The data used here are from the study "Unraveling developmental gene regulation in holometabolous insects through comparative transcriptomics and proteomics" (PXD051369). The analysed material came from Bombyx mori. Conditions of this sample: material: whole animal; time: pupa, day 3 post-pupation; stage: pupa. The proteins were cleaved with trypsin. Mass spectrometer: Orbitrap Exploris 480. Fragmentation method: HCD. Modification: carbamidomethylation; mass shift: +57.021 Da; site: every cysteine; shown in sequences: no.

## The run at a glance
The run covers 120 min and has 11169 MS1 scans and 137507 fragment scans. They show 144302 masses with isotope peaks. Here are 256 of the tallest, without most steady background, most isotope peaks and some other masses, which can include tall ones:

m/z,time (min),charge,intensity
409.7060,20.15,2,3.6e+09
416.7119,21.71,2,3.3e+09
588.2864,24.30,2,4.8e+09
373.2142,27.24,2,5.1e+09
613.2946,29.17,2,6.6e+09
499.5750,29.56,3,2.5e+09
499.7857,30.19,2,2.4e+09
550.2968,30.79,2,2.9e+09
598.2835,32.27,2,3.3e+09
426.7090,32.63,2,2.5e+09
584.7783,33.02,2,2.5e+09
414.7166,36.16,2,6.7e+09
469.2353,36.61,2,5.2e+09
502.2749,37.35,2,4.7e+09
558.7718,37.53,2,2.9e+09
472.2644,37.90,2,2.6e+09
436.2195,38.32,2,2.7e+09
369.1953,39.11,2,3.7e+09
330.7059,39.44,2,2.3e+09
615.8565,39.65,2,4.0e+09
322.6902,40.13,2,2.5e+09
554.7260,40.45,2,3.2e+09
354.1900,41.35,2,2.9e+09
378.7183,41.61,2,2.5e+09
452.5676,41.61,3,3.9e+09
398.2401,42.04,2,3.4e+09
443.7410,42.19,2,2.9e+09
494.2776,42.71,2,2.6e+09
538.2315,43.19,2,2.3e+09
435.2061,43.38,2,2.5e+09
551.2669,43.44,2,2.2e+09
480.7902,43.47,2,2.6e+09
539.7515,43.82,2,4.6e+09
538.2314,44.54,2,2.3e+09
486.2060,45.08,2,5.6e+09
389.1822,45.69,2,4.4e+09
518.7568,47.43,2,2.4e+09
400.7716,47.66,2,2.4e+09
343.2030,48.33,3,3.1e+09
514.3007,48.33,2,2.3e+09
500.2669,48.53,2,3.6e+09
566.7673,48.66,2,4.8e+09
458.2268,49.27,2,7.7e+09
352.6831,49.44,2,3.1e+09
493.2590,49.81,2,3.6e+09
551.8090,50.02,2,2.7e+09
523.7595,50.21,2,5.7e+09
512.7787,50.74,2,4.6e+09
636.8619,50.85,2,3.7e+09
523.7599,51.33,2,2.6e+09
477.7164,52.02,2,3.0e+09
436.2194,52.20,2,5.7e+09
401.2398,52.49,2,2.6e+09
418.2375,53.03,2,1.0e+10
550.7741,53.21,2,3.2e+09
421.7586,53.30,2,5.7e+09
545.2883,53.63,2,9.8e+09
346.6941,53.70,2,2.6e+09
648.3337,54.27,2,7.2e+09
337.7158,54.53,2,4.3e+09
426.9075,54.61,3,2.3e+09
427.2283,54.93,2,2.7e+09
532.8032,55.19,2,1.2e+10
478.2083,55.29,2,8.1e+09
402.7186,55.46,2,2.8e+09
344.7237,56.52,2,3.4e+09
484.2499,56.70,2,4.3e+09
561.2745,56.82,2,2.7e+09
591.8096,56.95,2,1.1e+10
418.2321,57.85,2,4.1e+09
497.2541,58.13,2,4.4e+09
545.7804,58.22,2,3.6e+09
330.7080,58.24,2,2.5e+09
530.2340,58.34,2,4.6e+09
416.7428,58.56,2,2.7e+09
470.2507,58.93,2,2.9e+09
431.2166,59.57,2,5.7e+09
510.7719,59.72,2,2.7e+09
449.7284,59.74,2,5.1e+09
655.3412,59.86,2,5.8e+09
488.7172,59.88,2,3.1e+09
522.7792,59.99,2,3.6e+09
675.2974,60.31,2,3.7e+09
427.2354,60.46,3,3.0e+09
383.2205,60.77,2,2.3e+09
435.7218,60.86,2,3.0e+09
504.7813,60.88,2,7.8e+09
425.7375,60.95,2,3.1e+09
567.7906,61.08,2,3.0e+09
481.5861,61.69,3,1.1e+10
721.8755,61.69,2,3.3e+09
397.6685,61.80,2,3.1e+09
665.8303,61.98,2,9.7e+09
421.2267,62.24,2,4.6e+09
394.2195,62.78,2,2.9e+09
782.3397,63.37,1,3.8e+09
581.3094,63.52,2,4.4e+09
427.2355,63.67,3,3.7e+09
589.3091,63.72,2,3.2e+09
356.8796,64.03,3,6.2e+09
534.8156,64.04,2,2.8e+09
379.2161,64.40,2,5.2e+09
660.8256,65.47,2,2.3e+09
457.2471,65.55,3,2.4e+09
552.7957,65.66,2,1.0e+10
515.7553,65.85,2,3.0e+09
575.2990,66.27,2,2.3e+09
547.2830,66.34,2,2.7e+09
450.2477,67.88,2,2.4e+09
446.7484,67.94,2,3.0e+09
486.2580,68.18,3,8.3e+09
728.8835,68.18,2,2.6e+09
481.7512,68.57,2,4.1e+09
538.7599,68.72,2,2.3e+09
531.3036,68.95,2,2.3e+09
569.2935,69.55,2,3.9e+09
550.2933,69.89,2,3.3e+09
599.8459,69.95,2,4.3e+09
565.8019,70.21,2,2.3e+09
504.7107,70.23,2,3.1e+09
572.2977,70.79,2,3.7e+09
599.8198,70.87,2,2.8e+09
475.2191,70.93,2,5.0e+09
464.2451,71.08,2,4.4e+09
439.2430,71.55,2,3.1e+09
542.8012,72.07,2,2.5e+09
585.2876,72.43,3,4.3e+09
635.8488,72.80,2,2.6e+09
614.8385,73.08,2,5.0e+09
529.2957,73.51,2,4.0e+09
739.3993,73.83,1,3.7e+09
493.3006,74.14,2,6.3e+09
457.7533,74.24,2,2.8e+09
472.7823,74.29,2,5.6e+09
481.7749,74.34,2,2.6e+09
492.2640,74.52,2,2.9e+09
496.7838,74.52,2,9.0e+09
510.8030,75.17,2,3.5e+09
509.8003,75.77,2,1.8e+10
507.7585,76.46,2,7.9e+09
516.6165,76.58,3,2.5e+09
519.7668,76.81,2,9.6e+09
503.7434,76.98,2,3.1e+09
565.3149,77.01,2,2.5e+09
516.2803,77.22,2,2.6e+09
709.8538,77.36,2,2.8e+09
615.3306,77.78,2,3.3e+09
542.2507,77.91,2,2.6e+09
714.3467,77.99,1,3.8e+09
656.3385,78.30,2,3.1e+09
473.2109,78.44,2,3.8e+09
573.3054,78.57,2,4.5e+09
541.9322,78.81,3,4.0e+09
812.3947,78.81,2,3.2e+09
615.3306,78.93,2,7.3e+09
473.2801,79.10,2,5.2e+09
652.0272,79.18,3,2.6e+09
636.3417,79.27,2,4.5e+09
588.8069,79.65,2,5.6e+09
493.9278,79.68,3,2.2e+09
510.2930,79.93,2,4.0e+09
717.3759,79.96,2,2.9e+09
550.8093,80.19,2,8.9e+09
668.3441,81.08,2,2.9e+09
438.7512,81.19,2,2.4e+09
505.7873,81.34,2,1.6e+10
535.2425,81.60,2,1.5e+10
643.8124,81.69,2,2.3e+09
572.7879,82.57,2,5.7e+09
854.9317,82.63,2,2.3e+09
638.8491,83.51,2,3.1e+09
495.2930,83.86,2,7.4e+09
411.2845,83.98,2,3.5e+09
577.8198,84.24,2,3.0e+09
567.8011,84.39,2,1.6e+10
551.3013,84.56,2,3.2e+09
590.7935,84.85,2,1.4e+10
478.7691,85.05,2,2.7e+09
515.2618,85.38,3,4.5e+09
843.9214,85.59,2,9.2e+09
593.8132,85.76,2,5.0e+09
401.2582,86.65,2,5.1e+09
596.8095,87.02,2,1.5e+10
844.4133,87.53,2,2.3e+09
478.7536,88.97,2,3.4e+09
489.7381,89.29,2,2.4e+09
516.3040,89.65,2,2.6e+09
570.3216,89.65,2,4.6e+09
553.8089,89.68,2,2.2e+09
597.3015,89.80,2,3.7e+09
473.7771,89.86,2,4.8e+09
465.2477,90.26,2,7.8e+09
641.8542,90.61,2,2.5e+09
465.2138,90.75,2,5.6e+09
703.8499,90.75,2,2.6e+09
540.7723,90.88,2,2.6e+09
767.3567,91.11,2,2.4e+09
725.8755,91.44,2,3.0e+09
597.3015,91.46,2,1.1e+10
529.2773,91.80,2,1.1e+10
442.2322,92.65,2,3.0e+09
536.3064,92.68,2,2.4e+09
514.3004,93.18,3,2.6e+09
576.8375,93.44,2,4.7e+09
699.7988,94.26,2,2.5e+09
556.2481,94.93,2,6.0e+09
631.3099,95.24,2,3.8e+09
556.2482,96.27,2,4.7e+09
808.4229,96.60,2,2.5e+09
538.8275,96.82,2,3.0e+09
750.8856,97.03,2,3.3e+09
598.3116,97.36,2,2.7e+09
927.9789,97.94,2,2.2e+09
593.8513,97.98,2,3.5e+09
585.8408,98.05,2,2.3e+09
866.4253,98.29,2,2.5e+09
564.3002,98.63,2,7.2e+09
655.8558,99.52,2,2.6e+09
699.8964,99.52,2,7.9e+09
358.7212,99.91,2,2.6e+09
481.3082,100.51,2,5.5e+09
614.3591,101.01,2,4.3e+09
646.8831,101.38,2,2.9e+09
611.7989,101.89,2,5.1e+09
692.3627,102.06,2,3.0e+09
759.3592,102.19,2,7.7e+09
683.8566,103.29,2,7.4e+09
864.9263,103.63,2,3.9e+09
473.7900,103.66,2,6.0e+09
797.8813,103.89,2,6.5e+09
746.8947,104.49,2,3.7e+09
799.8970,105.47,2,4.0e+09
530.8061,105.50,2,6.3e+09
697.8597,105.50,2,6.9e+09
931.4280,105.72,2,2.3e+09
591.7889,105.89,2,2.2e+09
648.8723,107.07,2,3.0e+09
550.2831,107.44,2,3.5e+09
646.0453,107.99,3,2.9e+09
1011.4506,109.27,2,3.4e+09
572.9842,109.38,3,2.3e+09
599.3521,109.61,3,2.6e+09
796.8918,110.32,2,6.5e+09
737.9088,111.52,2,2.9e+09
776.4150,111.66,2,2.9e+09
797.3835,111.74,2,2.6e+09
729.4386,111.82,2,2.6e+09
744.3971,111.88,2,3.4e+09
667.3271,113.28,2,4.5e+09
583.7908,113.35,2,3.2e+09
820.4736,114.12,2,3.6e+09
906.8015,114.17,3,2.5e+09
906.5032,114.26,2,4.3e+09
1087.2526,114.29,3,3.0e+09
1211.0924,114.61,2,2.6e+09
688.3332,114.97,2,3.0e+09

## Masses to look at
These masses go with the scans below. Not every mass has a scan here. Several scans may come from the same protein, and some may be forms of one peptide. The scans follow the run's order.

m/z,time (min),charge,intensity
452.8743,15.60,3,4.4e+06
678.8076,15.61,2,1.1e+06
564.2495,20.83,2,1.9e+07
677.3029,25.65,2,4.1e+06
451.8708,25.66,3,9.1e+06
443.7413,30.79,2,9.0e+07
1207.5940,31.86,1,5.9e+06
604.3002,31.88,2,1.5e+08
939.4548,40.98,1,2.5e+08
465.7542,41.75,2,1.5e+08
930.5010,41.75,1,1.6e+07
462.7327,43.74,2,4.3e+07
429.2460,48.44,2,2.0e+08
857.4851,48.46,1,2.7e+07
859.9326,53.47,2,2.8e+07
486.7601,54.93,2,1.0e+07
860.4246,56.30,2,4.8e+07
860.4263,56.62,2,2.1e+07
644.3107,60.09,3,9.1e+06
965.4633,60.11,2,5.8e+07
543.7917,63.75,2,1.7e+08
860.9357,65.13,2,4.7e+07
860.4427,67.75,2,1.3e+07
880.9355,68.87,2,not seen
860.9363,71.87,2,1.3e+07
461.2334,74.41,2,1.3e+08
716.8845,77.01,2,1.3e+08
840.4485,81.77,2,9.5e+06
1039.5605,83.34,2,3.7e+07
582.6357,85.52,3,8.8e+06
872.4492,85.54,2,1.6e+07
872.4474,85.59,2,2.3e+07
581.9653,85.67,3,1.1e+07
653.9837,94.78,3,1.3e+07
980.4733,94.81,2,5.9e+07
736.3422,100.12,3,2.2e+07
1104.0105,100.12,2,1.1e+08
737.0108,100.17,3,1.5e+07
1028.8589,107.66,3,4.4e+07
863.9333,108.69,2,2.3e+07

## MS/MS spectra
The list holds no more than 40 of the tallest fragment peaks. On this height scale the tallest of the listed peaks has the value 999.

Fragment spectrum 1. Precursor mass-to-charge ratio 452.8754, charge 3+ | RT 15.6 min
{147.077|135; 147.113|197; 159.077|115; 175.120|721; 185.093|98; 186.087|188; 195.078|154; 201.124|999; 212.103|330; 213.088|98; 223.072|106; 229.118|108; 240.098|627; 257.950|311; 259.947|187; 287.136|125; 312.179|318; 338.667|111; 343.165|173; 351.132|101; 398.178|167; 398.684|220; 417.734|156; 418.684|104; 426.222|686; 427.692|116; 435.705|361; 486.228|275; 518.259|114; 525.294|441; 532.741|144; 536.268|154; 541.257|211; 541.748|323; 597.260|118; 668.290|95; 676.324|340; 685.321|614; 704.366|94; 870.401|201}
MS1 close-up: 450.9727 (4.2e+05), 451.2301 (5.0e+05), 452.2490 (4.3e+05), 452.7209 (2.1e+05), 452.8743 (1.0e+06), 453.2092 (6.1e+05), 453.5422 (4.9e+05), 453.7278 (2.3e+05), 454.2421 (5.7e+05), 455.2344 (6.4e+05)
Possible identities:
* EQQTGQCVNHR - 99%
Assignments:
175.120,y1
426.222,y3
240.098,b2-H2O
685.321,y5
525.294,y4
435.705,y7 2+
541.748,y9-NH3 2+
312.179,y2
486.228,y8 2+
398.684,y6-NH3 2+
541.257,y9-H2O 2+
870.401,y7
186.087,int. GQ
343.165,y5 2+
287.136,int. QTG
159.077,int. TG
668.290,y5-NH3

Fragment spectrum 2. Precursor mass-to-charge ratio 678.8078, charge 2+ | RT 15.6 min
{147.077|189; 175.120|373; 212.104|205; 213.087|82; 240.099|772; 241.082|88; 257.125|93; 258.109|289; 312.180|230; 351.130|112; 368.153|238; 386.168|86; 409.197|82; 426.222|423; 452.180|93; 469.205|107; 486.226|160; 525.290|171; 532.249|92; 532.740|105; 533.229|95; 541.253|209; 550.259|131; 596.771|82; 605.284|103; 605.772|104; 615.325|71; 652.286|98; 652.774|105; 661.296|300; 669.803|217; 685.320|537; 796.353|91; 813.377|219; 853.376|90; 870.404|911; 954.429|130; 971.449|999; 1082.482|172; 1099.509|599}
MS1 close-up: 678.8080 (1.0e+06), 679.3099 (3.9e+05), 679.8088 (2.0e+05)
Same neutral mass as scan 1, at another charge and at about the same time. The peaks in common include scan 1's y1, y2, y3, y4, y5, y7 and y8 2+.
Possible identities:
* EQQTGQCVNHR - 99%
Assignments:
971.449,y8
870.404,y7
240.099,b2-H2O
1099.509,y9
685.320,y5
426.222,y3
175.120,y1
258.109,b2
368.153,b3-H2O
312.180,y2
813.377,y6
669.803,p-H2O 2+
541.253,y9-H2O 2+
1082.482,y9-NH3
525.290,y4
486.226,y8 2+
550.259,y9 2+
954.429,y8-NH3
469.205,b4-H2O
605.772,y10-NH3 2+
605.284,y10-H2O 2+
257.125,int. QQ
796.353,y6-NH3
853.376,y7-NH3
241.082,b2-NH3
386.168,b3
409.197,y3-NH3

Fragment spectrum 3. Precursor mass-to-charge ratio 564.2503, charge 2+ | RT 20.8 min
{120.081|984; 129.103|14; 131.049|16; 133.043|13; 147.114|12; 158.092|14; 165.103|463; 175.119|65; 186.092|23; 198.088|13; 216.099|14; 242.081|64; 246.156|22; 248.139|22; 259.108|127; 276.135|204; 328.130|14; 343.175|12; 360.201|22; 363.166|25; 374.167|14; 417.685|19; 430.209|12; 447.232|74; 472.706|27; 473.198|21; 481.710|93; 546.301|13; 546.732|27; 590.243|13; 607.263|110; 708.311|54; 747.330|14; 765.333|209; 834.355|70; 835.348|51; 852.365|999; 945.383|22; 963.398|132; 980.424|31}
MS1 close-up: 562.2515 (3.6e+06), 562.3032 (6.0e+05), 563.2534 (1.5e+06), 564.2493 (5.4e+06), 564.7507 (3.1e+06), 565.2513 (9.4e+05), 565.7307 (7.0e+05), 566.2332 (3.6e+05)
Possible identities:
* FQSGTCSNAR - 99%
Assignments:
852.365,y8
120.081,F immonium
765.333,y7
276.135,b2
963.398,y9-NH3
259.108,b2-NH3
607.263,y5
481.710,y9-H2O 2+
447.232,y4
834.355,y8-H2O
175.119,y1
708.311,y6
980.424,y9
363.166,b3
360.201,y3
246.156,y2
248.139,a2
417.685,y8-H2O 2+
216.099,int. QS
374.167,y7-H2O 2+
158.092,y1-NH3
133.043,C(cam) immonium
198.088,int. QS-H2O
343.175,y3-NH3
430.209,y4-NH3

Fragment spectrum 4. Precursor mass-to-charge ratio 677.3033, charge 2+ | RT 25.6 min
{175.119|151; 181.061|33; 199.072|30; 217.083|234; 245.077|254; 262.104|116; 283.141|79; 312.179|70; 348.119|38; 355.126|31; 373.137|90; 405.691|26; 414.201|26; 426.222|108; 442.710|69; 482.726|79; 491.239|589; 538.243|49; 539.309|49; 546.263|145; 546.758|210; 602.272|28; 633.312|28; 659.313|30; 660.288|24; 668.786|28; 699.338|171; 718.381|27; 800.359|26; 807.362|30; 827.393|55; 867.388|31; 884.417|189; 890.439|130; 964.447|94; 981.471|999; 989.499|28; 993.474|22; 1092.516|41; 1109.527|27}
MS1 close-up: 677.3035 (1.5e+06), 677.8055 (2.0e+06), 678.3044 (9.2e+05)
Possible identities:
* DEQPGQCINHR - 99%
Assignments:
981.471,y8
491.239,y8 2+
245.077,b2
217.083,a2
546.758,y9-NH3 2+
884.417,y7
699.338,y5
175.119,y1
426.222,y3
964.447,y8-NH3
373.137,b3
283.141,int. QPG
482.726,y8-NH3 2+
312.179,y2
442.710,y7 2+
827.393,y6
539.309,y4
355.126,b3-H2O
867.388,y7-NH3
668.786,p-NH3 2+
1109.527,y9
405.691,y6-NH3 2+
414.201,y6 2+

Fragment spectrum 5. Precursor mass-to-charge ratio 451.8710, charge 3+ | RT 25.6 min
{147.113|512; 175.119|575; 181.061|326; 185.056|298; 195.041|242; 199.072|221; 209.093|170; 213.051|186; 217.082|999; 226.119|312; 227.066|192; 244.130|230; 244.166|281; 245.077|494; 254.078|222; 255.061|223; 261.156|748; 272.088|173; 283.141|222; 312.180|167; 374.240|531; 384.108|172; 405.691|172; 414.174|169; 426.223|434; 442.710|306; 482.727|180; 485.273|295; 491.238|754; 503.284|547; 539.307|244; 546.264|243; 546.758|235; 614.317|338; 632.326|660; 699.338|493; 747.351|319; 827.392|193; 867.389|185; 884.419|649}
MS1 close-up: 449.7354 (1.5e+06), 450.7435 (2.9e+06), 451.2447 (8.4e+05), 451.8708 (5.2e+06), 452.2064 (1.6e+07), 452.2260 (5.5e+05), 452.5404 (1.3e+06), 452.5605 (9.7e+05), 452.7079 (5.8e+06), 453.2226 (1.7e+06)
The same neutral mass as scan 4, at another charge and at about the same time. Shared peaks include that scan's y2, y3, y4, y5, y6, y7, y7 2+ and y8 2+.
Possible identities:
* DEQPGQCINHR - 99%
Assignments:
217.082,a2
491.238,y8 2+
884.419,y7
175.119,y1
245.077,b2
699.338,y5
426.223,y3
226.119,int. QP
442.710,y7 2+
539.307,y4
546.758,y9-NH3 2+
283.141,int. QPG
827.392,y6
227.066,b2-H2O
867.389,y7-NH3
482.727,y8-NH3 2+
405.691,y6-NH3 2+
312.180,y2

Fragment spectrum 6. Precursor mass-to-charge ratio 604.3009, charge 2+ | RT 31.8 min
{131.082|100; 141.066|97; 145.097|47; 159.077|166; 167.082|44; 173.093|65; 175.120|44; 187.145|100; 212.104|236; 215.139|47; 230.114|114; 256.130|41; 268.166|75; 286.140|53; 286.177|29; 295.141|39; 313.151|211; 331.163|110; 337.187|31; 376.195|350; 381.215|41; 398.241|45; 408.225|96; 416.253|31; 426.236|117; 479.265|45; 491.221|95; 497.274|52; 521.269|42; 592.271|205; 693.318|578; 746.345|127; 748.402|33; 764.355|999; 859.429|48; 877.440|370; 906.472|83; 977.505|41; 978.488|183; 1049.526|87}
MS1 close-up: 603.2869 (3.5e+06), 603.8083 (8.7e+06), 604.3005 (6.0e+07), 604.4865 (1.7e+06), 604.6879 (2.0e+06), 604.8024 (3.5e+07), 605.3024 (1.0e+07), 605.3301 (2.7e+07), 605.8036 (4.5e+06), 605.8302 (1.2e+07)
Possible identities:
* GTATLATTDGSGR - 99%
Assignments:
764.355,y8
693.318,y7
877.440,y9
376.195,y4
212.104,b3-H2O
313.151,b4-H2O
592.271,y6
978.488,y10
159.077,b2
746.345,y8-H2O
426.236,b5-H2O
230.114,b3
331.163,b4
187.145,int. TL-CO
131.082,a2
141.066,b2-H2O
491.221,y5
1049.526,y11
268.166,int. ATL-H2O
173.093,int. TA
497.274,b6-H2O
859.429,y9-H2O
215.139,int. TL
145.097,int. TA-CO
175.120,y1
286.177,int. ATL
Probable second peptide in the scan: SAAAGTNLTTSGR, 2+, precursor 603.81. Ions: y5 521.269, y7 748.402, y9 906.472, y10 977.505

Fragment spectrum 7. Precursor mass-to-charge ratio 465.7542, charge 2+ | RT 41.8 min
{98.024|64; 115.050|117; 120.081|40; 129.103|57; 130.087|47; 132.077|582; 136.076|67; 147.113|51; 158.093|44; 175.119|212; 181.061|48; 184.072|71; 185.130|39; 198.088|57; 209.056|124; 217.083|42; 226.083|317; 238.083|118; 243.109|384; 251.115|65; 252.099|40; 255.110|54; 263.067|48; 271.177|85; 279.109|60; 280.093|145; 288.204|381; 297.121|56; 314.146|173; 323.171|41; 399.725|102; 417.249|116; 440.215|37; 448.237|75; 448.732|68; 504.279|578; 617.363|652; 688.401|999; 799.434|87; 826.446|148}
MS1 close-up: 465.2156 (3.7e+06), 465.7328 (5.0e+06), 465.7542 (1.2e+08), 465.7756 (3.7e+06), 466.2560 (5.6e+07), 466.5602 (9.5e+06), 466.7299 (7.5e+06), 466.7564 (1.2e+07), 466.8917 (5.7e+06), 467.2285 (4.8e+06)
Possible identities:
* NQALSEIR - 99%
Assignments:
688.401,y6
617.363,y5
504.279,y4
243.109,b2
288.204,y2
226.083,b2-NH3
175.119,y1
314.146,b3
417.249,y3
399.725,y7-H2O 2+
799.434,y7-NH3
271.177,y2-NH3
297.121,b3-NH3
158.093,y1-NH3
217.083,int. SE
185.130,int. AL

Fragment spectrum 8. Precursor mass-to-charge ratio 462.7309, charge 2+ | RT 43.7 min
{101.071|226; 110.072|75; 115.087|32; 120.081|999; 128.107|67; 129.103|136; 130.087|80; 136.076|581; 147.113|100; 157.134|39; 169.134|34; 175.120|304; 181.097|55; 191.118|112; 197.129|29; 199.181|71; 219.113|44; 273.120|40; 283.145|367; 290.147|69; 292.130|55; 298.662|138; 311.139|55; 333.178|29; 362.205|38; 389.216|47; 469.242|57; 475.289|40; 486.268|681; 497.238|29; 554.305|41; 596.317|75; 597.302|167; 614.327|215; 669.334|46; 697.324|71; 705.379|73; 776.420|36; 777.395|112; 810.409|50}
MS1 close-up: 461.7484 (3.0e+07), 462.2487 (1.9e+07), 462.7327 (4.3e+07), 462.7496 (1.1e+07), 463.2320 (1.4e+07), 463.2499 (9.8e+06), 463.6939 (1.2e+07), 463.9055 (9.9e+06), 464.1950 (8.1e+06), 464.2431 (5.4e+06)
Possible identities:
* FYQPVDR - 98%
Assignments:
120.081,F immonium
486.268,y4
136.076,Y immonium
283.145,a2
175.120,y1
101.071,Q immonium
614.327,y5
597.302,y5-NH3
298.662,y5-H2O 2+
777.395,y6
596.317,y5-H2O
290.147,y2
469.242,y4-NH3
292.130,int. YQ
311.139,b2
389.216,y3
273.120,y2-NH3
169.134,int. PV-CO
197.129,int. PV
Probable second peptide in the scan: FATELNTK, 2+, precursor 462.25. Ions: y1 147.113, b2 219.113, y3 362.205, y4 475.289, y6 705.379, y7 776.420

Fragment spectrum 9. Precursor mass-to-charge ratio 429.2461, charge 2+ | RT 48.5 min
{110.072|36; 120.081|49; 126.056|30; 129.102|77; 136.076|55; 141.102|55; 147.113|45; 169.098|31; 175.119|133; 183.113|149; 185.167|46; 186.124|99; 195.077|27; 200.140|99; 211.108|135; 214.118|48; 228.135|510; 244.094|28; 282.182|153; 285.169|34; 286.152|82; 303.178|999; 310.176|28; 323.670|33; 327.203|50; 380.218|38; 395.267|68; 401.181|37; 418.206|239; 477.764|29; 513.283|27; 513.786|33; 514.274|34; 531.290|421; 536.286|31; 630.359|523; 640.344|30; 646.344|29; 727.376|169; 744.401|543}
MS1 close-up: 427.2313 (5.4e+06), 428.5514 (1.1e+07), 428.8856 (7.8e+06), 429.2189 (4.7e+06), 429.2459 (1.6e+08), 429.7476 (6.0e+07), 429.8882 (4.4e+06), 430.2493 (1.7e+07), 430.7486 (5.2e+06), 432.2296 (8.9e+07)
Possible identities:
* INVLDQR - 99%
Assignments:
303.178,y2
744.401,y6
630.359,y5
228.135,b2
531.290,y4
418.206,y3
727.376,y6-NH3
211.108,b2-NH3
175.119,y1
200.140,a2
186.124,int. NV-CO
286.152,y2-NH3
327.203,b3
214.118,int. NV
401.181,y3-NH3
285.169,y2-H2O
310.176,b3-NH3
244.094,int. DQ
513.283,y4-H2O

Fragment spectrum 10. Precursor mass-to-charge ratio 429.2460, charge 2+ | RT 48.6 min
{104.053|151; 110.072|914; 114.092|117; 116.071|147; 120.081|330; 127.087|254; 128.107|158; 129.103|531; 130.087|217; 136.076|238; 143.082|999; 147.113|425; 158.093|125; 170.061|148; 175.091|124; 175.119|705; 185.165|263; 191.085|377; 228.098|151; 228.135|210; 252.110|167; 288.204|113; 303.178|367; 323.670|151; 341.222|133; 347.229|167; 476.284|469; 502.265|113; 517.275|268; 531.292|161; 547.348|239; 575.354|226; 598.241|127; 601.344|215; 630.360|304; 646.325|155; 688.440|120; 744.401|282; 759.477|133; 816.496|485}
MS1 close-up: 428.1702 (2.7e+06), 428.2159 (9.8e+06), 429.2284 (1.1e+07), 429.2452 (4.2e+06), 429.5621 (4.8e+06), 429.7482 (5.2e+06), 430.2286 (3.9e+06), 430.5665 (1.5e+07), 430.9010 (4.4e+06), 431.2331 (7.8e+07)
The same precursor as scan 9 and at about the same time. Shared peaks include that scan's b2, y1, y2, y4, y5 and y6.
Possible identities:
* INVLDQR - 98%
Assignments:
175.119,y1
303.178,y2
630.360,y5
744.401,y6
228.135,b2
531.292,y4
158.093,y1-NH3

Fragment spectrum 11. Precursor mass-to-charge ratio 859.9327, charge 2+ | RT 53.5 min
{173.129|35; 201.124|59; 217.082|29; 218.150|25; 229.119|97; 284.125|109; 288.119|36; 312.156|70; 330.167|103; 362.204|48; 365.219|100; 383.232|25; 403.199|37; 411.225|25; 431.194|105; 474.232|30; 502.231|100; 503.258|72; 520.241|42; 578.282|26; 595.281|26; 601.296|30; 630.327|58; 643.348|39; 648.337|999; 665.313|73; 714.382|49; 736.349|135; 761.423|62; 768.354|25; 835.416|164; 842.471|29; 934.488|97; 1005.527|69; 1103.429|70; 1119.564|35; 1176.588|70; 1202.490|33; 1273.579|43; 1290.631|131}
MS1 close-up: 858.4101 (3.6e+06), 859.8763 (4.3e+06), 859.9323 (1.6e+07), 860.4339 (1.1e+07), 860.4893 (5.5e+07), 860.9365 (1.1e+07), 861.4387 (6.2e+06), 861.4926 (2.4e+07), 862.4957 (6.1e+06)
Possible identities:
* LDTVNGNAVVASTDGSAK - 99%
Assignments:
835.416,y9
736.349,y8
1290.631,y14
330.167,b3
229.119,b2
934.488,y10
665.313,y7
1176.588,y13
312.156,b3-H2O
1005.527,y11
201.124,a2
362.204,y4
1119.564,y12
217.082,int. DT
578.282,y6
768.354,b8-NH3
218.150,y2
411.225,b4-H2O

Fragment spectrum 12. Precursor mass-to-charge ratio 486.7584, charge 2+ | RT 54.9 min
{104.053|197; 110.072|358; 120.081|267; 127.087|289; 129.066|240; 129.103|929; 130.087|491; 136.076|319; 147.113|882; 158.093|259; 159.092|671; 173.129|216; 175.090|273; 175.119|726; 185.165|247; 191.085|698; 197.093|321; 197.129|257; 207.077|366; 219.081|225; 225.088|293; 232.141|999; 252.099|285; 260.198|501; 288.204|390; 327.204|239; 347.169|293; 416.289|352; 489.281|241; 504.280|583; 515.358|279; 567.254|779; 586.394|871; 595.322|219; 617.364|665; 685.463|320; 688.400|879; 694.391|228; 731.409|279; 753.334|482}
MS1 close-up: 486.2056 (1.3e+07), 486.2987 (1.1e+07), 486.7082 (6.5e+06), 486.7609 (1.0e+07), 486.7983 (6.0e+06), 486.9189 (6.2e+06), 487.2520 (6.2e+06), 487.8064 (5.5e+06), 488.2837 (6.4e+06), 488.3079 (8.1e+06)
Against scan 7, the neutral mass is about 42.01 Da heavier. Recurring here: that scan's y1, y2, y4, y5 and y6.
Possible identities:
* [Acetyl]-NQALSEIR - 90%
Assignments:
688.400,y6
175.119,y1
617.364,y5
504.280,y4
288.204,y2
158.093,y1-NH3
129.066,a1

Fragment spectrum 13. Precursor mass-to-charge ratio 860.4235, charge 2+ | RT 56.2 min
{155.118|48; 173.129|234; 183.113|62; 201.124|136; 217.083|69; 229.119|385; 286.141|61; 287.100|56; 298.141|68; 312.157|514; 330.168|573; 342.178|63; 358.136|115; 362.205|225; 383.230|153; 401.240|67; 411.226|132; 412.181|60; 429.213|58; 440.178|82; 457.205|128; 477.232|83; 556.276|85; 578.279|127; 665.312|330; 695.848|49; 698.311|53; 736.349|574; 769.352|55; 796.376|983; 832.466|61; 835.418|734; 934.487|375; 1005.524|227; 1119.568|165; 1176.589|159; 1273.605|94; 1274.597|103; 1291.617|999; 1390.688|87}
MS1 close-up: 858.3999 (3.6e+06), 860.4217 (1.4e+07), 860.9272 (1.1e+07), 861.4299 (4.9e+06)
Relative to scan 11, this peptide measures about 0.98 Da heavier. The peaks in common include scan 11's y6, y7, y8, y9, y10, y11, y12 and y13. Shifted by that mass: that scan's y14 to 1291.617.
Possible identities:
* LDTVN[Deamidated]GNAVVASTDGSAK - 99%
Assignments:
1291.617,y14
835.418,y9
736.349,y8
330.168,b3
312.157,b3-H2O
229.119,b2
934.487,y10
665.312,y7
1005.524,y11
362.205,y4
1119.568,y12
1176.589,y13
201.124,a2
411.226,b4-H2O
578.279,y6
358.136,int. N[Deamidated]GNA
1274.597,y14-NH3
1273.605,y14-H2O
1390.688,y15
477.232,y5
217.083,int. DT
342.178,int. GNAV
287.100,int. N[Deamidated]GN
695.848,y15 2+

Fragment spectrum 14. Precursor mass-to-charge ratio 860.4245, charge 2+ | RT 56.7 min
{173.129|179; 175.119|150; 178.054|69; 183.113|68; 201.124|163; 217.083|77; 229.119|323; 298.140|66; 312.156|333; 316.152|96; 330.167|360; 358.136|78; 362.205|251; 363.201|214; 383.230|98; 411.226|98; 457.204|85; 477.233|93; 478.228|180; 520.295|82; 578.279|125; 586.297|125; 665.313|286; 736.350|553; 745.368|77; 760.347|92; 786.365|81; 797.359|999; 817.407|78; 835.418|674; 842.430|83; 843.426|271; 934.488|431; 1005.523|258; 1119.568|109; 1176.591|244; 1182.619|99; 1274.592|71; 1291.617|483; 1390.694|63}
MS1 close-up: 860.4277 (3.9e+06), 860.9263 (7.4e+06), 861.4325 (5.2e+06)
The same precursor as scan 13. Shared peaks include that scan's y8, y9, y10, y11, y12, y13, y14 and y15.
Possible identities:
* LDTVN[Deamidated]GNAVVASTDGSAK - 99%
Assignments:
835.418,y9
736.350,y8
1291.617,y14
934.488,y10
330.167,b3
312.156,b3-H2O
229.119,b2
665.313,y7
1005.523,y11
362.205,y4
1176.591,y13
201.124,a2
578.279,y6
1119.568,y12
411.226,b4-H2O
316.152,int. DTV
477.233,y5
786.365,b8
817.407,y9-H2O
358.136,int. N[Deamidated]GNA
217.083,int. DT
1274.592,y14-NH3
298.140,int. DTV-H2O
1390.694,y15

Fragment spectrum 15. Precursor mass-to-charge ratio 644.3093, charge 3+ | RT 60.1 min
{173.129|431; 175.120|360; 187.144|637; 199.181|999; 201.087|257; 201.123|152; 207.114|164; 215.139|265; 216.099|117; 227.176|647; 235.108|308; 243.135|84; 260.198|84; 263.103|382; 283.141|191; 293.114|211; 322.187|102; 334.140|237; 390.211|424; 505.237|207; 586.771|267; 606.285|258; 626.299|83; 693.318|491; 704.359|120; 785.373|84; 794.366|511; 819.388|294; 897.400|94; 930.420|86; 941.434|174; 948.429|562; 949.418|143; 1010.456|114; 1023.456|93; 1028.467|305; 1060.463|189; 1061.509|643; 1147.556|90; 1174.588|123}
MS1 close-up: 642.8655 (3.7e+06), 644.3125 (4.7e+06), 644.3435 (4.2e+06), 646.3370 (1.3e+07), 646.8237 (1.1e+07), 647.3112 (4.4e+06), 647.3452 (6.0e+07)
Possible identities:
* TLNTNTGTVSFTSTDGSAR as its M+1 isotope - 90%
Assignments:
187.144,a2
794.366,y8
693.318,y7
390.211,y4
175.120,y1
1028.467,y10
215.139,b2
606.285,y6
505.237,y5
941.434,y9
216.099,int. GSA
1010.456,y10-H2O

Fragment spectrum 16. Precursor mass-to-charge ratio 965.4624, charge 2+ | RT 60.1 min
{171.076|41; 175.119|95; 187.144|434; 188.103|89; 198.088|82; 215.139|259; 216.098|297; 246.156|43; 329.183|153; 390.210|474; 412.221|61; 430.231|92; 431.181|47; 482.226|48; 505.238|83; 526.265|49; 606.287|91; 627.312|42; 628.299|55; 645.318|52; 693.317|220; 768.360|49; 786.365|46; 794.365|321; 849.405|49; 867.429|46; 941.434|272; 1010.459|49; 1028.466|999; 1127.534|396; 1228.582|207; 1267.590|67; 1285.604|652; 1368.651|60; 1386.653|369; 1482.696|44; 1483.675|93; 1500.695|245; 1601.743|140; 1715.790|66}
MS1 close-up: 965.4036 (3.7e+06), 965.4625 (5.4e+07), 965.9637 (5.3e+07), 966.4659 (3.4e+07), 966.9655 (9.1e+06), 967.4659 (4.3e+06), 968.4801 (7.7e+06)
Possible identities:
* TLNTNTGTVSFTSTDGSAR - 99%
Assignments:
1028.466,y10
1285.604,y13
390.210,y4
187.144,a2
1127.534,y11
1386.653,y14
794.365,y8
216.098,int. NT
941.434,y9
215.139,b2
1500.695,y15
693.317,y7
1228.582,y12
329.183,b3
1601.743,y16
175.119,y1
1483.675,y15-NH3
430.231,b4
606.287,y6
188.103,int. NT-CO
505.238,y5
198.088,int. NT-H2O
1267.590,y13-H2O
1715.790,y17
412.221,b4-H2O
1368.651,y14-H2O
628.299,b6-NH3
645.318,b6
1010.459,y10-H2O
526.265,b5-H2O
786.365,b8-NH3
1482.696,y15-H2O
246.156,y2
627.312,b6-H2O

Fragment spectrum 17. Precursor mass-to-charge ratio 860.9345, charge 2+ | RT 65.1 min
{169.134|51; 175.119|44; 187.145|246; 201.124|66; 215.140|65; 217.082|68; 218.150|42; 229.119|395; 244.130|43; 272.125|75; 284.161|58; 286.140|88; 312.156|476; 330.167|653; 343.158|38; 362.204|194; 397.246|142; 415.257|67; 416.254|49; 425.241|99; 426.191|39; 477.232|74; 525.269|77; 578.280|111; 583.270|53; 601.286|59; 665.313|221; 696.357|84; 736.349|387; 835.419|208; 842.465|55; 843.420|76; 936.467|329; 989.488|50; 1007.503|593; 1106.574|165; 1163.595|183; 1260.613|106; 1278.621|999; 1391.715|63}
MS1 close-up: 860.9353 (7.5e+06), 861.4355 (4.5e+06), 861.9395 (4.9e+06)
Possible identities:
* LDTIN[Deamidated]GVATVASTDGSAK - 99%
Assignments:
1278.621,y14
330.167,b3
1007.503,y11
312.156,b3-H2O
229.119,b2
736.349,y8
936.467,y10
187.145,int. TI-CO
665.313,y7
835.419,y9
362.204,y4
1163.595,y13
1106.574,y12
578.280,y6
1260.613,y14-H2O
425.241,b4-H2O
286.140,int. IN[Deamidated]G
696.357,y15 2+
272.125,int. N[Deamidated]GV
477.232,y5
217.082,int. DT
201.124,a2
215.140,int. TI
1391.715,y15
989.488,y11-H2O
218.150,y2

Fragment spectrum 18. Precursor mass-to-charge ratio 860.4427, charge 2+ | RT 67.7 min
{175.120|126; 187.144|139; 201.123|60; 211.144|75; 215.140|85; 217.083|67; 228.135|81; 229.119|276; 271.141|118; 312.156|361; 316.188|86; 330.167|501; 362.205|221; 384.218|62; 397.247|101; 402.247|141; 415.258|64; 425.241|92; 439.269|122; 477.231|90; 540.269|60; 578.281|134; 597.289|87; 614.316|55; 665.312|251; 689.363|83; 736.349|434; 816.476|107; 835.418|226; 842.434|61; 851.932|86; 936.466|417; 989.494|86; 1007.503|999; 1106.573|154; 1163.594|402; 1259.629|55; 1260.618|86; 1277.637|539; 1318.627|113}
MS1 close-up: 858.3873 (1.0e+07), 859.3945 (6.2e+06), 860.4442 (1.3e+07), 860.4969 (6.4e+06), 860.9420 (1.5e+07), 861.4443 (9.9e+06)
Compared with scan 17, the neutral mass is about 0.98 Da lighter. The peaks in common include scan 17's y6, y7, y8, y9, y10, y11, y12 and y13. Shifted by that mass: scan 17's y14 to 1277.637.
Possible identities:
* LDTINGVATVASTDGSAK - 99%
Assignments:
1007.503,y11
1277.637,y14
330.167,b3
736.349,y8
936.466,y10
1163.594,y13
312.156,b3-H2O
229.119,b2
665.312,y7
835.418,y9
362.205,y4
1106.573,y12
187.144,int. TI-CO
578.281,y6
271.141,int. NGV
425.241,b4-H2O
477.231,y5
597.289,b6-NH3
851.932,p-NH3 2+
1260.618,y14-NH3
989.494,y11-H2O
215.140,int. TI
228.135,int. IN
217.083,int. DT
540.269,b5-NH3
201.123,a2
1259.629,y14-H2O
614.316,b6

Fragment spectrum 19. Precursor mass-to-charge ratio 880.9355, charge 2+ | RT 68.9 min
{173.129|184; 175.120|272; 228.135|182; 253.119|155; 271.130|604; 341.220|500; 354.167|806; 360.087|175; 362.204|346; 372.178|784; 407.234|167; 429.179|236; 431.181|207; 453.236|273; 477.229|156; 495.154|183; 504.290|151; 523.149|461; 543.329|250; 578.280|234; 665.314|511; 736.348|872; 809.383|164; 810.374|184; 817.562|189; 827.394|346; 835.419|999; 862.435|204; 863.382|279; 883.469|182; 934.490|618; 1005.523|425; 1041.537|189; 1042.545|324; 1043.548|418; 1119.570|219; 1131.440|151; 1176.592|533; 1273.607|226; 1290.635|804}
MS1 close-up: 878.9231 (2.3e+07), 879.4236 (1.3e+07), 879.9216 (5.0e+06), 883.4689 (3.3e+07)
Against scan 11, this peptide measures about 42.01 Da heavier. Recurring here: that scan's y7, y8, y9, y10, y11, y12, y13 and y14. Shifted by that mass: that scan's b2 to 271.130, b3 to 372.178.
Possible identities:
* [Acetyl]-LDTVNGNAVVASTDGSAK - 65%
* something else - 35%
Assignments:
835.419,y9
736.348,y8
354.167,b3-H2O
1290.635,y14
372.178,b3
934.490,y10
271.130,b2
1176.592,y13
665.314,y7
341.220,int. AVVA
1005.523,y11
362.204,y4
827.394,b8
453.236,b4-H2O
578.280,y6
1273.607,y14-NH3
1119.570,y12
810.374,b8-NH3
809.383,b8-H2O
477.229,y5
253.119,b2-H2O

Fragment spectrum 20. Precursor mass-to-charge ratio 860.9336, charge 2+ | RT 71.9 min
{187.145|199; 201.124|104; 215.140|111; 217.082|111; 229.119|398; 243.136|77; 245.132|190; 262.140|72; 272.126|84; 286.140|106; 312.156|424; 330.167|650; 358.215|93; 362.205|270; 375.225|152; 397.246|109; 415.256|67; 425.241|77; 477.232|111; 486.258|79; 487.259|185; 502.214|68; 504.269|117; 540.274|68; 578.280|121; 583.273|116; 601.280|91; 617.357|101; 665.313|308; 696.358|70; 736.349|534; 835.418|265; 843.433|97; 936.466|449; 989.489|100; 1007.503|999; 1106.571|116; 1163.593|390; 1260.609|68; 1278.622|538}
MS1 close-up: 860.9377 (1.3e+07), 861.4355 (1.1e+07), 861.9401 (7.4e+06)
The same precursor as scan 17, but 7 min later. Shared peaks include that scan's y8, y9, y10, y11, y12, y13, y14 and y15 2+.
Possible identities:
* LDTIN[Deamidated]GVATVASTDGSAK - 99%
Assignments:
1007.503,y11
330.167,b3
1278.622,y14
736.349,y8
936.466,y10
312.156,b3-H2O
229.119,b2
1163.593,y13
665.313,y7
362.205,y4
835.418,y9
187.145,int. TI-CO
578.280,y6
1106.571,y12
477.232,y5
215.140,int. TI
217.082,int. DT
286.140,int. IN[Deamidated]G
201.124,a2
989.489,y11-H2O
272.126,int. N[Deamidated]GV
425.241,b4-H2O
696.358,y15 2+
540.274,b5-H2O
1260.609,y14-H2O

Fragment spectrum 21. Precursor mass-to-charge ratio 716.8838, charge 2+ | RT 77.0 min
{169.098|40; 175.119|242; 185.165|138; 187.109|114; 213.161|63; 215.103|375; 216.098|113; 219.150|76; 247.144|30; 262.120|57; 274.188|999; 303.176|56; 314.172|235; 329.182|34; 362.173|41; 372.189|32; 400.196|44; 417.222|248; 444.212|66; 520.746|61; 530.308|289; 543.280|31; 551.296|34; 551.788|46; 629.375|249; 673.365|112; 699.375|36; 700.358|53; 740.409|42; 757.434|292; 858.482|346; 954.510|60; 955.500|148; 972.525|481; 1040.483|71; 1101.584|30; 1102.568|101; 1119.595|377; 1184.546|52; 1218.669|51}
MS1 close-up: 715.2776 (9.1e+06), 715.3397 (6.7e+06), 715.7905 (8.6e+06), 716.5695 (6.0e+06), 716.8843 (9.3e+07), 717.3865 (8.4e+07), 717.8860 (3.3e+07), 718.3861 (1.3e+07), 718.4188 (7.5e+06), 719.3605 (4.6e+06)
Possible identities:
* VDVFNTQVINQR - 99%
Assignments:
972.525,y8
1119.595,y9
215.103,b2
858.482,y7
757.434,y6
530.308,y4
629.375,y5
417.222,y3
175.119,y1
314.172,b3
955.500,y8-NH3
185.165,int. VI-CO
187.109,a2
216.098,int. NT
1102.568,y9-NH3
219.150,int. VF-CO
213.161,int. VI
954.510,y8-H2O
262.120,int. FN
303.176,y2
1218.669,y10
551.788,y9-NH3 2+
400.196,y3-NH3
740.409,y6-NH3
362.173,int. DVF
329.182,int. TQV
551.296,y9-H2O 2+
1101.584,y9-H2O
247.144,int. VF

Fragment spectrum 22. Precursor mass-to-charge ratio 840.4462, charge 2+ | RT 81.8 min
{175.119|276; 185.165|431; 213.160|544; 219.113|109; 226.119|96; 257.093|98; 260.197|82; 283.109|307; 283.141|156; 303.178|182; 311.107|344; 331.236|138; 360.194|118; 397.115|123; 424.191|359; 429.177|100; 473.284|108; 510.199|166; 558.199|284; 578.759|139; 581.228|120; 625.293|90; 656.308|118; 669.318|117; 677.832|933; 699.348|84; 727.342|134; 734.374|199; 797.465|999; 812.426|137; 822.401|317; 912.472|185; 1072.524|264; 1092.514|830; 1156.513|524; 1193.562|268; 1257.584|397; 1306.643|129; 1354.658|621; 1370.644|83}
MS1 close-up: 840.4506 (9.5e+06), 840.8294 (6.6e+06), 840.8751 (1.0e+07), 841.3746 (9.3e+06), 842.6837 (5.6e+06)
Possible identities:
* VILPGQCDPNINAIR - 99%
Assignments:
797.465,y7
677.832,y12 2+
1354.658,y12
213.160,b2
185.165,a2
558.199,int. PGQCD
175.119,y1
1072.524,y9
734.374,y13 2+
283.141,int. PGQ
669.318,y12-NH3 2+
473.284,y4

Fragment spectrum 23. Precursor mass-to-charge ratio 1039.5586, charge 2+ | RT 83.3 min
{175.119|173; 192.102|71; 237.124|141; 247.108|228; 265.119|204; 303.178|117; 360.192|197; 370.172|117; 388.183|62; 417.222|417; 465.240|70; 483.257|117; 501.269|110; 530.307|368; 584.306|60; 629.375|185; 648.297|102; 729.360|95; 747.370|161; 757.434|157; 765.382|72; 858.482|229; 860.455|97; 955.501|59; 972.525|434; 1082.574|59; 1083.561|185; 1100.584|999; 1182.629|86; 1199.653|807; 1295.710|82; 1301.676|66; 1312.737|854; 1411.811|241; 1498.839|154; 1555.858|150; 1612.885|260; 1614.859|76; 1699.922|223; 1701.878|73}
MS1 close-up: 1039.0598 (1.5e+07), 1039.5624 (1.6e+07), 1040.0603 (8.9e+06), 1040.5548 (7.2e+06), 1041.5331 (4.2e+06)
Possible identities:
* YTLSGGSVLVQNTQVINQR as its M+1 isotope - 99%
Assignments:
1100.584,y9
1312.737,y11
1199.653,y10
972.525,y8
417.222,y3
530.307,y4
1612.885,y15
1411.811,y12
858.482,y7
247.108,b2-H2O
1699.922,y16
265.119,b2
360.192,b3-H2O
629.375,y5
1083.561,y9-NH3
175.119,y1
747.370,b8-H2O
757.434,y6
1498.839,y13
1555.858,y14
237.124,a2
303.178,y2
648.297,b7-H2O
860.455,b9-H2O
1182.629,y10-NH3
1295.710,y11-NH3
765.382,b8
465.240,b4
955.501,y8-NH3
1082.574,y9-H2O

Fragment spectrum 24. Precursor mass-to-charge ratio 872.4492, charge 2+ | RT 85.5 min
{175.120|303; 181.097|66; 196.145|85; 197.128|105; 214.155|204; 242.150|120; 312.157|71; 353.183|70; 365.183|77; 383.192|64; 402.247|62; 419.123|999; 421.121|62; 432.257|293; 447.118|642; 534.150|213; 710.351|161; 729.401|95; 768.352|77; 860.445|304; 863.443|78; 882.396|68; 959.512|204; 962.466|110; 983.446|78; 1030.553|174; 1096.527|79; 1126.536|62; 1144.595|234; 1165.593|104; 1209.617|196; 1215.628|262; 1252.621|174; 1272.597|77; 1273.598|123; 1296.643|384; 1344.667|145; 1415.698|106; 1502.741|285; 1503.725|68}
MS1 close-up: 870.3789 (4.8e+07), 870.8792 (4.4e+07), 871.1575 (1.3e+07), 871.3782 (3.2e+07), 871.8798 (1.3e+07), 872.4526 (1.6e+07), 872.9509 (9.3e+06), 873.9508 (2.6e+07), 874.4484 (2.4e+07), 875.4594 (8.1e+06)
Possible identities:
* QLSAEANAVMNNVINR - 99%
Assignments:
860.445,y7
175.120,y1
1502.741,y14
1215.628,y11
1144.595,y10
214.155,a2
959.512,y8
1030.553,y9
1344.667,y12
242.150,b2
1415.698,y13
729.401,y6
863.443,p-H2O 2+
768.352,b8-NH3
312.157,b3-NH3
383.192,b4-NH3
402.247,y3

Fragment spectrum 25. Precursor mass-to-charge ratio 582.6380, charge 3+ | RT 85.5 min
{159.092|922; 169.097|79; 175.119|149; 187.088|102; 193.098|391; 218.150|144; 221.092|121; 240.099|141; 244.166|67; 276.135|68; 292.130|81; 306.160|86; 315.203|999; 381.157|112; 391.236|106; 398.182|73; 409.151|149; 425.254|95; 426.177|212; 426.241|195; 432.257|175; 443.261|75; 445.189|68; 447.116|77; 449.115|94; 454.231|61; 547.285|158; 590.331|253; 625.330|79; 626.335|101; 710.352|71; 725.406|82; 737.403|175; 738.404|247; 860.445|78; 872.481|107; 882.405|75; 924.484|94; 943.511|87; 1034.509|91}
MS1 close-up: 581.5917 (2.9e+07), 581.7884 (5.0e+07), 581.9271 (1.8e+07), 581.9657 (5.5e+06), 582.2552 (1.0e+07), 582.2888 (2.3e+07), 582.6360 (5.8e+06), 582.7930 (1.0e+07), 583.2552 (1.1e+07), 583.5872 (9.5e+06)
Possible identities:
* QLSAEANAVMNNVINR as its M+2 isotope - 35%
* DHIKLMSTRVMQMR - 15%
* something else - 50%
Different peptides fit this precursor.
Assignments for the leading candidate:
175.119,y1
860.445,y7

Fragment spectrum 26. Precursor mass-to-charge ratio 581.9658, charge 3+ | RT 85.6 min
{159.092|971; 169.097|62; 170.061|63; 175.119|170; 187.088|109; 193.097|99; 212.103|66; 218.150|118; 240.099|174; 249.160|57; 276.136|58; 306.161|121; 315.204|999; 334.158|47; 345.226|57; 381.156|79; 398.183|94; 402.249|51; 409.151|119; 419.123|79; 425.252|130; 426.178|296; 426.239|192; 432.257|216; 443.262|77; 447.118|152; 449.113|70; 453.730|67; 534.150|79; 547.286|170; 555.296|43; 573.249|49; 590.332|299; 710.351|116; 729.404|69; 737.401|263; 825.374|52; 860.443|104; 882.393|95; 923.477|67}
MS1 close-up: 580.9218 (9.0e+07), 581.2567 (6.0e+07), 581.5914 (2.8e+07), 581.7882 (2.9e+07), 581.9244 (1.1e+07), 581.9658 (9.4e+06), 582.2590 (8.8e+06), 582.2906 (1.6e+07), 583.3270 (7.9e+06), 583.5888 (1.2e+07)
The same neutral mass as scan 24, in a different charge state and at about the same time. Recurring here: that scan's y1, y3, y6 and y7.
Possible identities:
* QLSAEANAVMNNVINR - 90%
Assignments:
175.119,y1
860.443,y7
729.404,y6
402.249,y3

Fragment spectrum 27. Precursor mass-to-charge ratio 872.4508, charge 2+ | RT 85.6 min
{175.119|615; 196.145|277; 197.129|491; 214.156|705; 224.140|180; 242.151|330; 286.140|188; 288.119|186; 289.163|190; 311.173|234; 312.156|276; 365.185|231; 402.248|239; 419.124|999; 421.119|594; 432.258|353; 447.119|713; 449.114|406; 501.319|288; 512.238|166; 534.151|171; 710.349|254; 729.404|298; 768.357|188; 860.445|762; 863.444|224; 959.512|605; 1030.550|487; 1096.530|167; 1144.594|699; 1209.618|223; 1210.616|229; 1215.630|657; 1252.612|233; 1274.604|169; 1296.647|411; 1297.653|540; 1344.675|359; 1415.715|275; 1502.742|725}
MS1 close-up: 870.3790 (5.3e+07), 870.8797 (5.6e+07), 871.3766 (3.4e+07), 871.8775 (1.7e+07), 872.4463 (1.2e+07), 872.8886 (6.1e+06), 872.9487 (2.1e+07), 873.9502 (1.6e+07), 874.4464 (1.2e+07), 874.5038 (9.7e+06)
The same precursor as scan 24 and at about the same time. Recurring here: scan 24's y7, y8, y9, y10, y11, y12, y13 and y14.
Possible identities:
* QLSAEANAVMNNVINR - 90%
Assignments:
860.445,y7
1502.742,y14
214.156,a2
1144.594,y10
1215.630,y11
175.119,y1
959.512,y8
1030.550,y9
1344.675,y12
242.151,b2
729.404,y6
501.319,y4
312.156,b3-NH3
1415.715,y13
402.248,y3
311.173,b3-H2O
863.444,p-H2O 2+
289.163,y2
768.357,b8-NH3
288.119,int. SAE
224.140,b2-H2O
512.238,b5-NH3

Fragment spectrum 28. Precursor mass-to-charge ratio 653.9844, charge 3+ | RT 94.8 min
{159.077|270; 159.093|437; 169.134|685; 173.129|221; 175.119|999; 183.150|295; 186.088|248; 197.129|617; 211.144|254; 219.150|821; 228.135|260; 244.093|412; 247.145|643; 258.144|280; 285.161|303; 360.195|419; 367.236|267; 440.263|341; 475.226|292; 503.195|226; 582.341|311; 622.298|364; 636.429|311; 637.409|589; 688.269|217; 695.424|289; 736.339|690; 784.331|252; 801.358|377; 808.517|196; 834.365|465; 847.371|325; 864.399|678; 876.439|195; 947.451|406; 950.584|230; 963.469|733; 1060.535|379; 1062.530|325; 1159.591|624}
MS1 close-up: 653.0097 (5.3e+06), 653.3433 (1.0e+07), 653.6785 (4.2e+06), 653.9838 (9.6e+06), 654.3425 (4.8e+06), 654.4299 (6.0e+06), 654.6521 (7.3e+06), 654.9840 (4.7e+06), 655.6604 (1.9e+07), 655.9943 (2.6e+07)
Possible identities:
* GQCDLNIPVVQNFDANR - 99%
Assignments:
175.119,y1
963.469,y8
736.339,y6
169.134,int. PV-CO
864.399,y7
1159.591,y10
197.129,int. PV
360.195,y3
801.358,b7
622.298,y5
1062.530,y9
847.371,y7-NH3
183.150,int. IP-CO
475.226,y4
228.135,int. LN
211.144,int. IP
784.331,b7-NH3
186.088,b2
503.195,int. CDLN
688.269,b6

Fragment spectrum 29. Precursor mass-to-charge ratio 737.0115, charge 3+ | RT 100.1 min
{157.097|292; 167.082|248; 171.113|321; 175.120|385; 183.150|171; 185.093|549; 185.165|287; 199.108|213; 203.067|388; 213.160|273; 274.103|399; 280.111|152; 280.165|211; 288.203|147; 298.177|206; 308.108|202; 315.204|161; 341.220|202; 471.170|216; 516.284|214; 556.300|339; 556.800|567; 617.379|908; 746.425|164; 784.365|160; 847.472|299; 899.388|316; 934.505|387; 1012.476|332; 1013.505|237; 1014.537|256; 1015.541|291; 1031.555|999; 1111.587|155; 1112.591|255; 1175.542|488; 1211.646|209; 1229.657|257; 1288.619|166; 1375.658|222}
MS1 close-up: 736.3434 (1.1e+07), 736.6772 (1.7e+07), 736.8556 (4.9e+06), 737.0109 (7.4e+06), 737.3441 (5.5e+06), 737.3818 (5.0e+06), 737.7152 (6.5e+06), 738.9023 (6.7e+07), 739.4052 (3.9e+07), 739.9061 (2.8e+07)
Possible identities:
* SDAACFYYPTPSTEPVVFR as its M+2 isotope - 99%
Assignments:
1031.555,y9
617.379,y5
274.103,b3
203.067,b2
934.505,y8
175.120,y1
847.472,y7
1015.541,y9-NH3 13C
1229.657,y11
1014.537,y9-NH3
471.170,int. CFY
516.284,y9 2+
1211.646,y11-H2O
746.425,y6

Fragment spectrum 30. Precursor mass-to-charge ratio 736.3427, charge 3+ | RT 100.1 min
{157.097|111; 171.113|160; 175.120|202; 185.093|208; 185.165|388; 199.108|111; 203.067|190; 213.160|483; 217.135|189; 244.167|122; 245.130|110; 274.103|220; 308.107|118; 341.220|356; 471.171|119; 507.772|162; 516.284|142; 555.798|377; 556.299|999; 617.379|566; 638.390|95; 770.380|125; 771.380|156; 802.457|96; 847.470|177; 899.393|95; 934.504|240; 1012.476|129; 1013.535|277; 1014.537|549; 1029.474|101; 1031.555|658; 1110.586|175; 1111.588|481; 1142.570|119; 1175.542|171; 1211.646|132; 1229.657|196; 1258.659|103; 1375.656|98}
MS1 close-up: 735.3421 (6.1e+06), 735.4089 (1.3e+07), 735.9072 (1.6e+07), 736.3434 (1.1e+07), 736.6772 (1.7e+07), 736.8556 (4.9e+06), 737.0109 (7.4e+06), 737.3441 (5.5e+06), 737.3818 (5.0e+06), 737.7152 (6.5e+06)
Possible identities:
* SDAACFYYPTPSTEPVVFR - 90%
Assignments:
1031.555,y9
617.379,y5
1014.537,y9-NH3
934.504,y8
274.103,b3
175.120,y1
1229.657,y11
203.067,b2
847.470,y7
507.772,y9-NH3 2+
516.284,y9 2+
1211.646,y11-H2O
471.171,int. CFY
Probable second peptide in the scan: LVFPPDYPLSPPK, 2+, precursor 735.41. Ions: b2 213.160, y2 244.167, y3 341.220, y6 638.390, y9 1013.535, y10 1110.586

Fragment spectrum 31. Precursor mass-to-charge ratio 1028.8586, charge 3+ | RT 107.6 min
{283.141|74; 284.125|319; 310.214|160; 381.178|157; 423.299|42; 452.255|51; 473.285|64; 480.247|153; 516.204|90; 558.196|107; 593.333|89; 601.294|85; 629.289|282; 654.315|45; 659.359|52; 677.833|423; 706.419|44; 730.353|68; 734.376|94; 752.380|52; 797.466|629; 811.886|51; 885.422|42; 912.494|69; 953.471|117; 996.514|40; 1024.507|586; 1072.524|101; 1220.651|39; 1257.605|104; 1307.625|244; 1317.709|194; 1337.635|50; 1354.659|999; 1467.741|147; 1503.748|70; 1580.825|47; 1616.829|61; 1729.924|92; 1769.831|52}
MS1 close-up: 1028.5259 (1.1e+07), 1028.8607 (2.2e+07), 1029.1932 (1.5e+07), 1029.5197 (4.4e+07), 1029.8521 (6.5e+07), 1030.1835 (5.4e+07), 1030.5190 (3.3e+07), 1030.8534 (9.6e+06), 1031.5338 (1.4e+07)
Possible identities:
* ACFHLPNLAPGEPVILPGQCDPNINAIR as its M+1 isotope - 90%
Assignments:
1354.659,y12
797.466,y7
1024.507,b9
677.833,y12 2+
284.125,int. PGE
629.289,b5
1307.625,b12
310.214,int. PVI
381.178,int. PGEP
480.247,int. PGEPV
1467.741,y13
953.471,b8
558.196,int. PGQCD
1257.605,y11
1072.524,y9
734.376,y13 2+
1729.924,b16
516.204,b4
593.333,int. PGEPVI
601.294,a5
283.141,int. PGQ
1503.748,b14
912.494,y8
473.285,y4
1616.829,b15
752.380,b14 2+
1337.635,y12-NH3
1580.825,y14
654.315,b12 2+
423.299,int. PVIL
996.514,a9

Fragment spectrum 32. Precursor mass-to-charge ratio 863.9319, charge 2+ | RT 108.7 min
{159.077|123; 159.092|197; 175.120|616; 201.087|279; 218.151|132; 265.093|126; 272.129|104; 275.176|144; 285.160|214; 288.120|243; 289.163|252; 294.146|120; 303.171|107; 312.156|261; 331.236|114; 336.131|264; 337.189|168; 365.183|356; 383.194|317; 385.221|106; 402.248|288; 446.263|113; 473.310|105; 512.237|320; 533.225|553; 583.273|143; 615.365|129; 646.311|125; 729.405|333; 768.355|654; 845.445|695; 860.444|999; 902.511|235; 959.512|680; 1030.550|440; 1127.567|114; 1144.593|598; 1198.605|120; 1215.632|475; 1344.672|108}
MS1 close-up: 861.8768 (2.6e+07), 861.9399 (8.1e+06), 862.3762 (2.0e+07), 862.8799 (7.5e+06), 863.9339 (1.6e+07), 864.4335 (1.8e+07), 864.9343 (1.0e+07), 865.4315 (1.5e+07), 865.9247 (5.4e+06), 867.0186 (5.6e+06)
Compared with scan 26, this peptide measures about 17.03 Da lighter. Shared peaks include that scan's y1, y3, y6 and y7.
Possible identities:
* [Gln->pyro-Glu]-QLSAEANAVMNNVINR - 99%
Assignments:
860.444,y7
959.512,y8
768.355,b8
175.120,y1
1144.593,y10
1215.632,y11
1030.550,y9
365.183,b4-H2O
729.405,y6
512.237,b5
383.194,b4
402.248,y3
201.087,int. AE
312.156,b3
289.163,y2
288.120,int. SAE
583.273,b6
615.365,y5
159.077,int. SA
1198.605,y11-NH3
294.146,b3-H2O
1127.567,y10-NH3
1344.672,y12
385.221,y3-NH3

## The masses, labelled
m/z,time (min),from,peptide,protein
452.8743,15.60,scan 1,EQQTGQCVNHR,Apolipoprotein D (A0A8R2GCQ3)
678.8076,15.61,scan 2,EQQTGQCVNHR,Apolipoprotein D (A0A8R2GCQ3)
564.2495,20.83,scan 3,FQSGTCSNAR,Apolipoprotein D (A0A8R2GCQ3)
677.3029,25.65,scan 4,DEQPGQCINHR,Apolipoprotein D (A0A8R2GCQ3)
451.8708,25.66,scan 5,DEQPGQCINHR,Apolipoprotein D (A0A8R2GCQ3)
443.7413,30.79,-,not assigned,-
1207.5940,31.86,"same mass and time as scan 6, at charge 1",GTATLATTDGSGR,Apolipoprotein D (A0A8R2GCQ3)
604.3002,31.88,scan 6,GTATLATTDGSGR,Apolipoprotein D (A0A8R2GCQ3)
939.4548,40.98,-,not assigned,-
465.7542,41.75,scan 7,NQALSEIR,Apolipoprotein D (A0A8R2GCQ3)
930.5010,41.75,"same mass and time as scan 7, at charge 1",NQALSEIR,Apolipoprotein D (A0A8R2GCQ3)
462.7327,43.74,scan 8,FYQPVDR,Apolipoprotein D (A0A8R2GCQ3)
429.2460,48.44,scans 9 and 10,INVLDQR,Apolipoprotein D (A0A8R2GCQ3)
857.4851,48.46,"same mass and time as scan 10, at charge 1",INVLDQR,Apolipoprotein D (A0A8R2GCQ3)
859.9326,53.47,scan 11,LDTVNGNAVVASTDGSAK,Apolipoprotein D (A0A8R2GCQ3)
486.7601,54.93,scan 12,[Acetyl]-NQALSEIR,Apolipoprotein D (A0A8R2GCQ3)
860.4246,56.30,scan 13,LDTVN[Deamidated]GNAVVASTDGSAK,Apolipoprotein D (A0A8R2GCQ3)
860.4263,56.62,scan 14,LDTVN[Deamidated]GNAVVASTDGSAK,Apolipoprotein D (A0A8R2GCQ3)
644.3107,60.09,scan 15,TLNTNTGTVSFTSTDGSAR as its M+1 isotope,Apolipoprotein D (A0A8R2GCQ3)
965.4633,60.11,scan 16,TLNTNTGTVSFTSTDGSAR,Apolipoprotein D (A0A8R2GCQ3)
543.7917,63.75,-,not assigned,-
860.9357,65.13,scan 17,LDTIN[Deamidated]GVATVASTDGSAK,Apolipoprotein D (A0A8R2GCQ3)
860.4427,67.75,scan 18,LDTINGVATVASTDGSAK,Apolipoprotein D (A0A8R2GCQ3)
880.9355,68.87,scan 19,[Acetyl]-LDTVNGNAVVASTDGSAK (uncertain),"Apolipoprotein D (A0A8R2GCQ3), if the peptide is right"
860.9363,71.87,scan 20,LDTIN[Deamidated]GVATVASTDGSAK,Apolipoprotein D (A0A8R2GCQ3)
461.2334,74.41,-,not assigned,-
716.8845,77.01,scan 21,VDVFNTQVINQR,Apolipoprotein D (A0A8R2GCQ3)
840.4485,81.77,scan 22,VILPGQCDPNINAIR,Apolipoprotein D (A0A8R2GCQ3)
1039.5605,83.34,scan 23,YTLSGGSVLVQNTQVINQR as its M+1 isotope,Apolipoprotein D (A0A8R2GCQ3)
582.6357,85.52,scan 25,QLSAEANAVMNNVINR as its M+2 isotope (only a guess),"Apolipoprotein D (A0A8R2GCQ3), if the peptide is right"
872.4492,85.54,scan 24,QLSAEANAVMNNVINR,Apolipoprotein D (A0A8R2GCQ3)
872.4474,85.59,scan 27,QLSAEANAVMNNVINR,Apolipoprotein D (A0A8R2GCQ3)
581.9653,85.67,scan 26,QLSAEANAVMNNVINR,Apolipoprotein D (A0A8R2GCQ3)
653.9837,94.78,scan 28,GQCDLNIPVVQNFDANR,Apolipoprotein D (A0A8R2GCQ3)
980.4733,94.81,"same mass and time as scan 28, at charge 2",GQCDLNIPVVQNFDANR,Apolipoprotein D (A0A8R2GCQ3)
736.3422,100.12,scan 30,SDAACFYYPTPSTEPVVFR,Apolipoprotein D (A0A8R2GCQ3)
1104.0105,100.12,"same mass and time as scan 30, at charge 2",SDAACFYYPTPSTEPVVFR,Apolipoprotein D (A0A8R2GCQ3)
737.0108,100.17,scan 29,SDAACFYYPTPSTEPVVFR as its M+2 isotope,Apolipoprotein D (A0A8R2GCQ3)
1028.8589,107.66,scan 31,ACFHLPNLAPGEPVILPGQCDPNINAIR as its M+1 isotope,Apolipoprotein D (A0A8R2GCQ3)
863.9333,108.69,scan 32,[Gln->pyro-Glu]-QLSAEANAVMNNVINR,Apolipoprotein D (A0A8R2GCQ3)

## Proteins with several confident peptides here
- Scans 1, 2, 3, 4, 5, 6, 7, 8, 9, 10, 11, 12, 13, 14, 15, 16, 17, 18, 20, 21, 22, 23, 24, 26, 27, 28, 29, 30, 31 and 32: 17 peptides of Apolipoprotein D (692624, A0A8R2GCQ3). These scans cover residues 381-397, 429-458, 512-534, 592-602, 725-752, 800-820, 893-918, 1488-1534, 1668-1678 and 1698-1716 of its 3433 residues. Scans 19 and 25 may belong here too.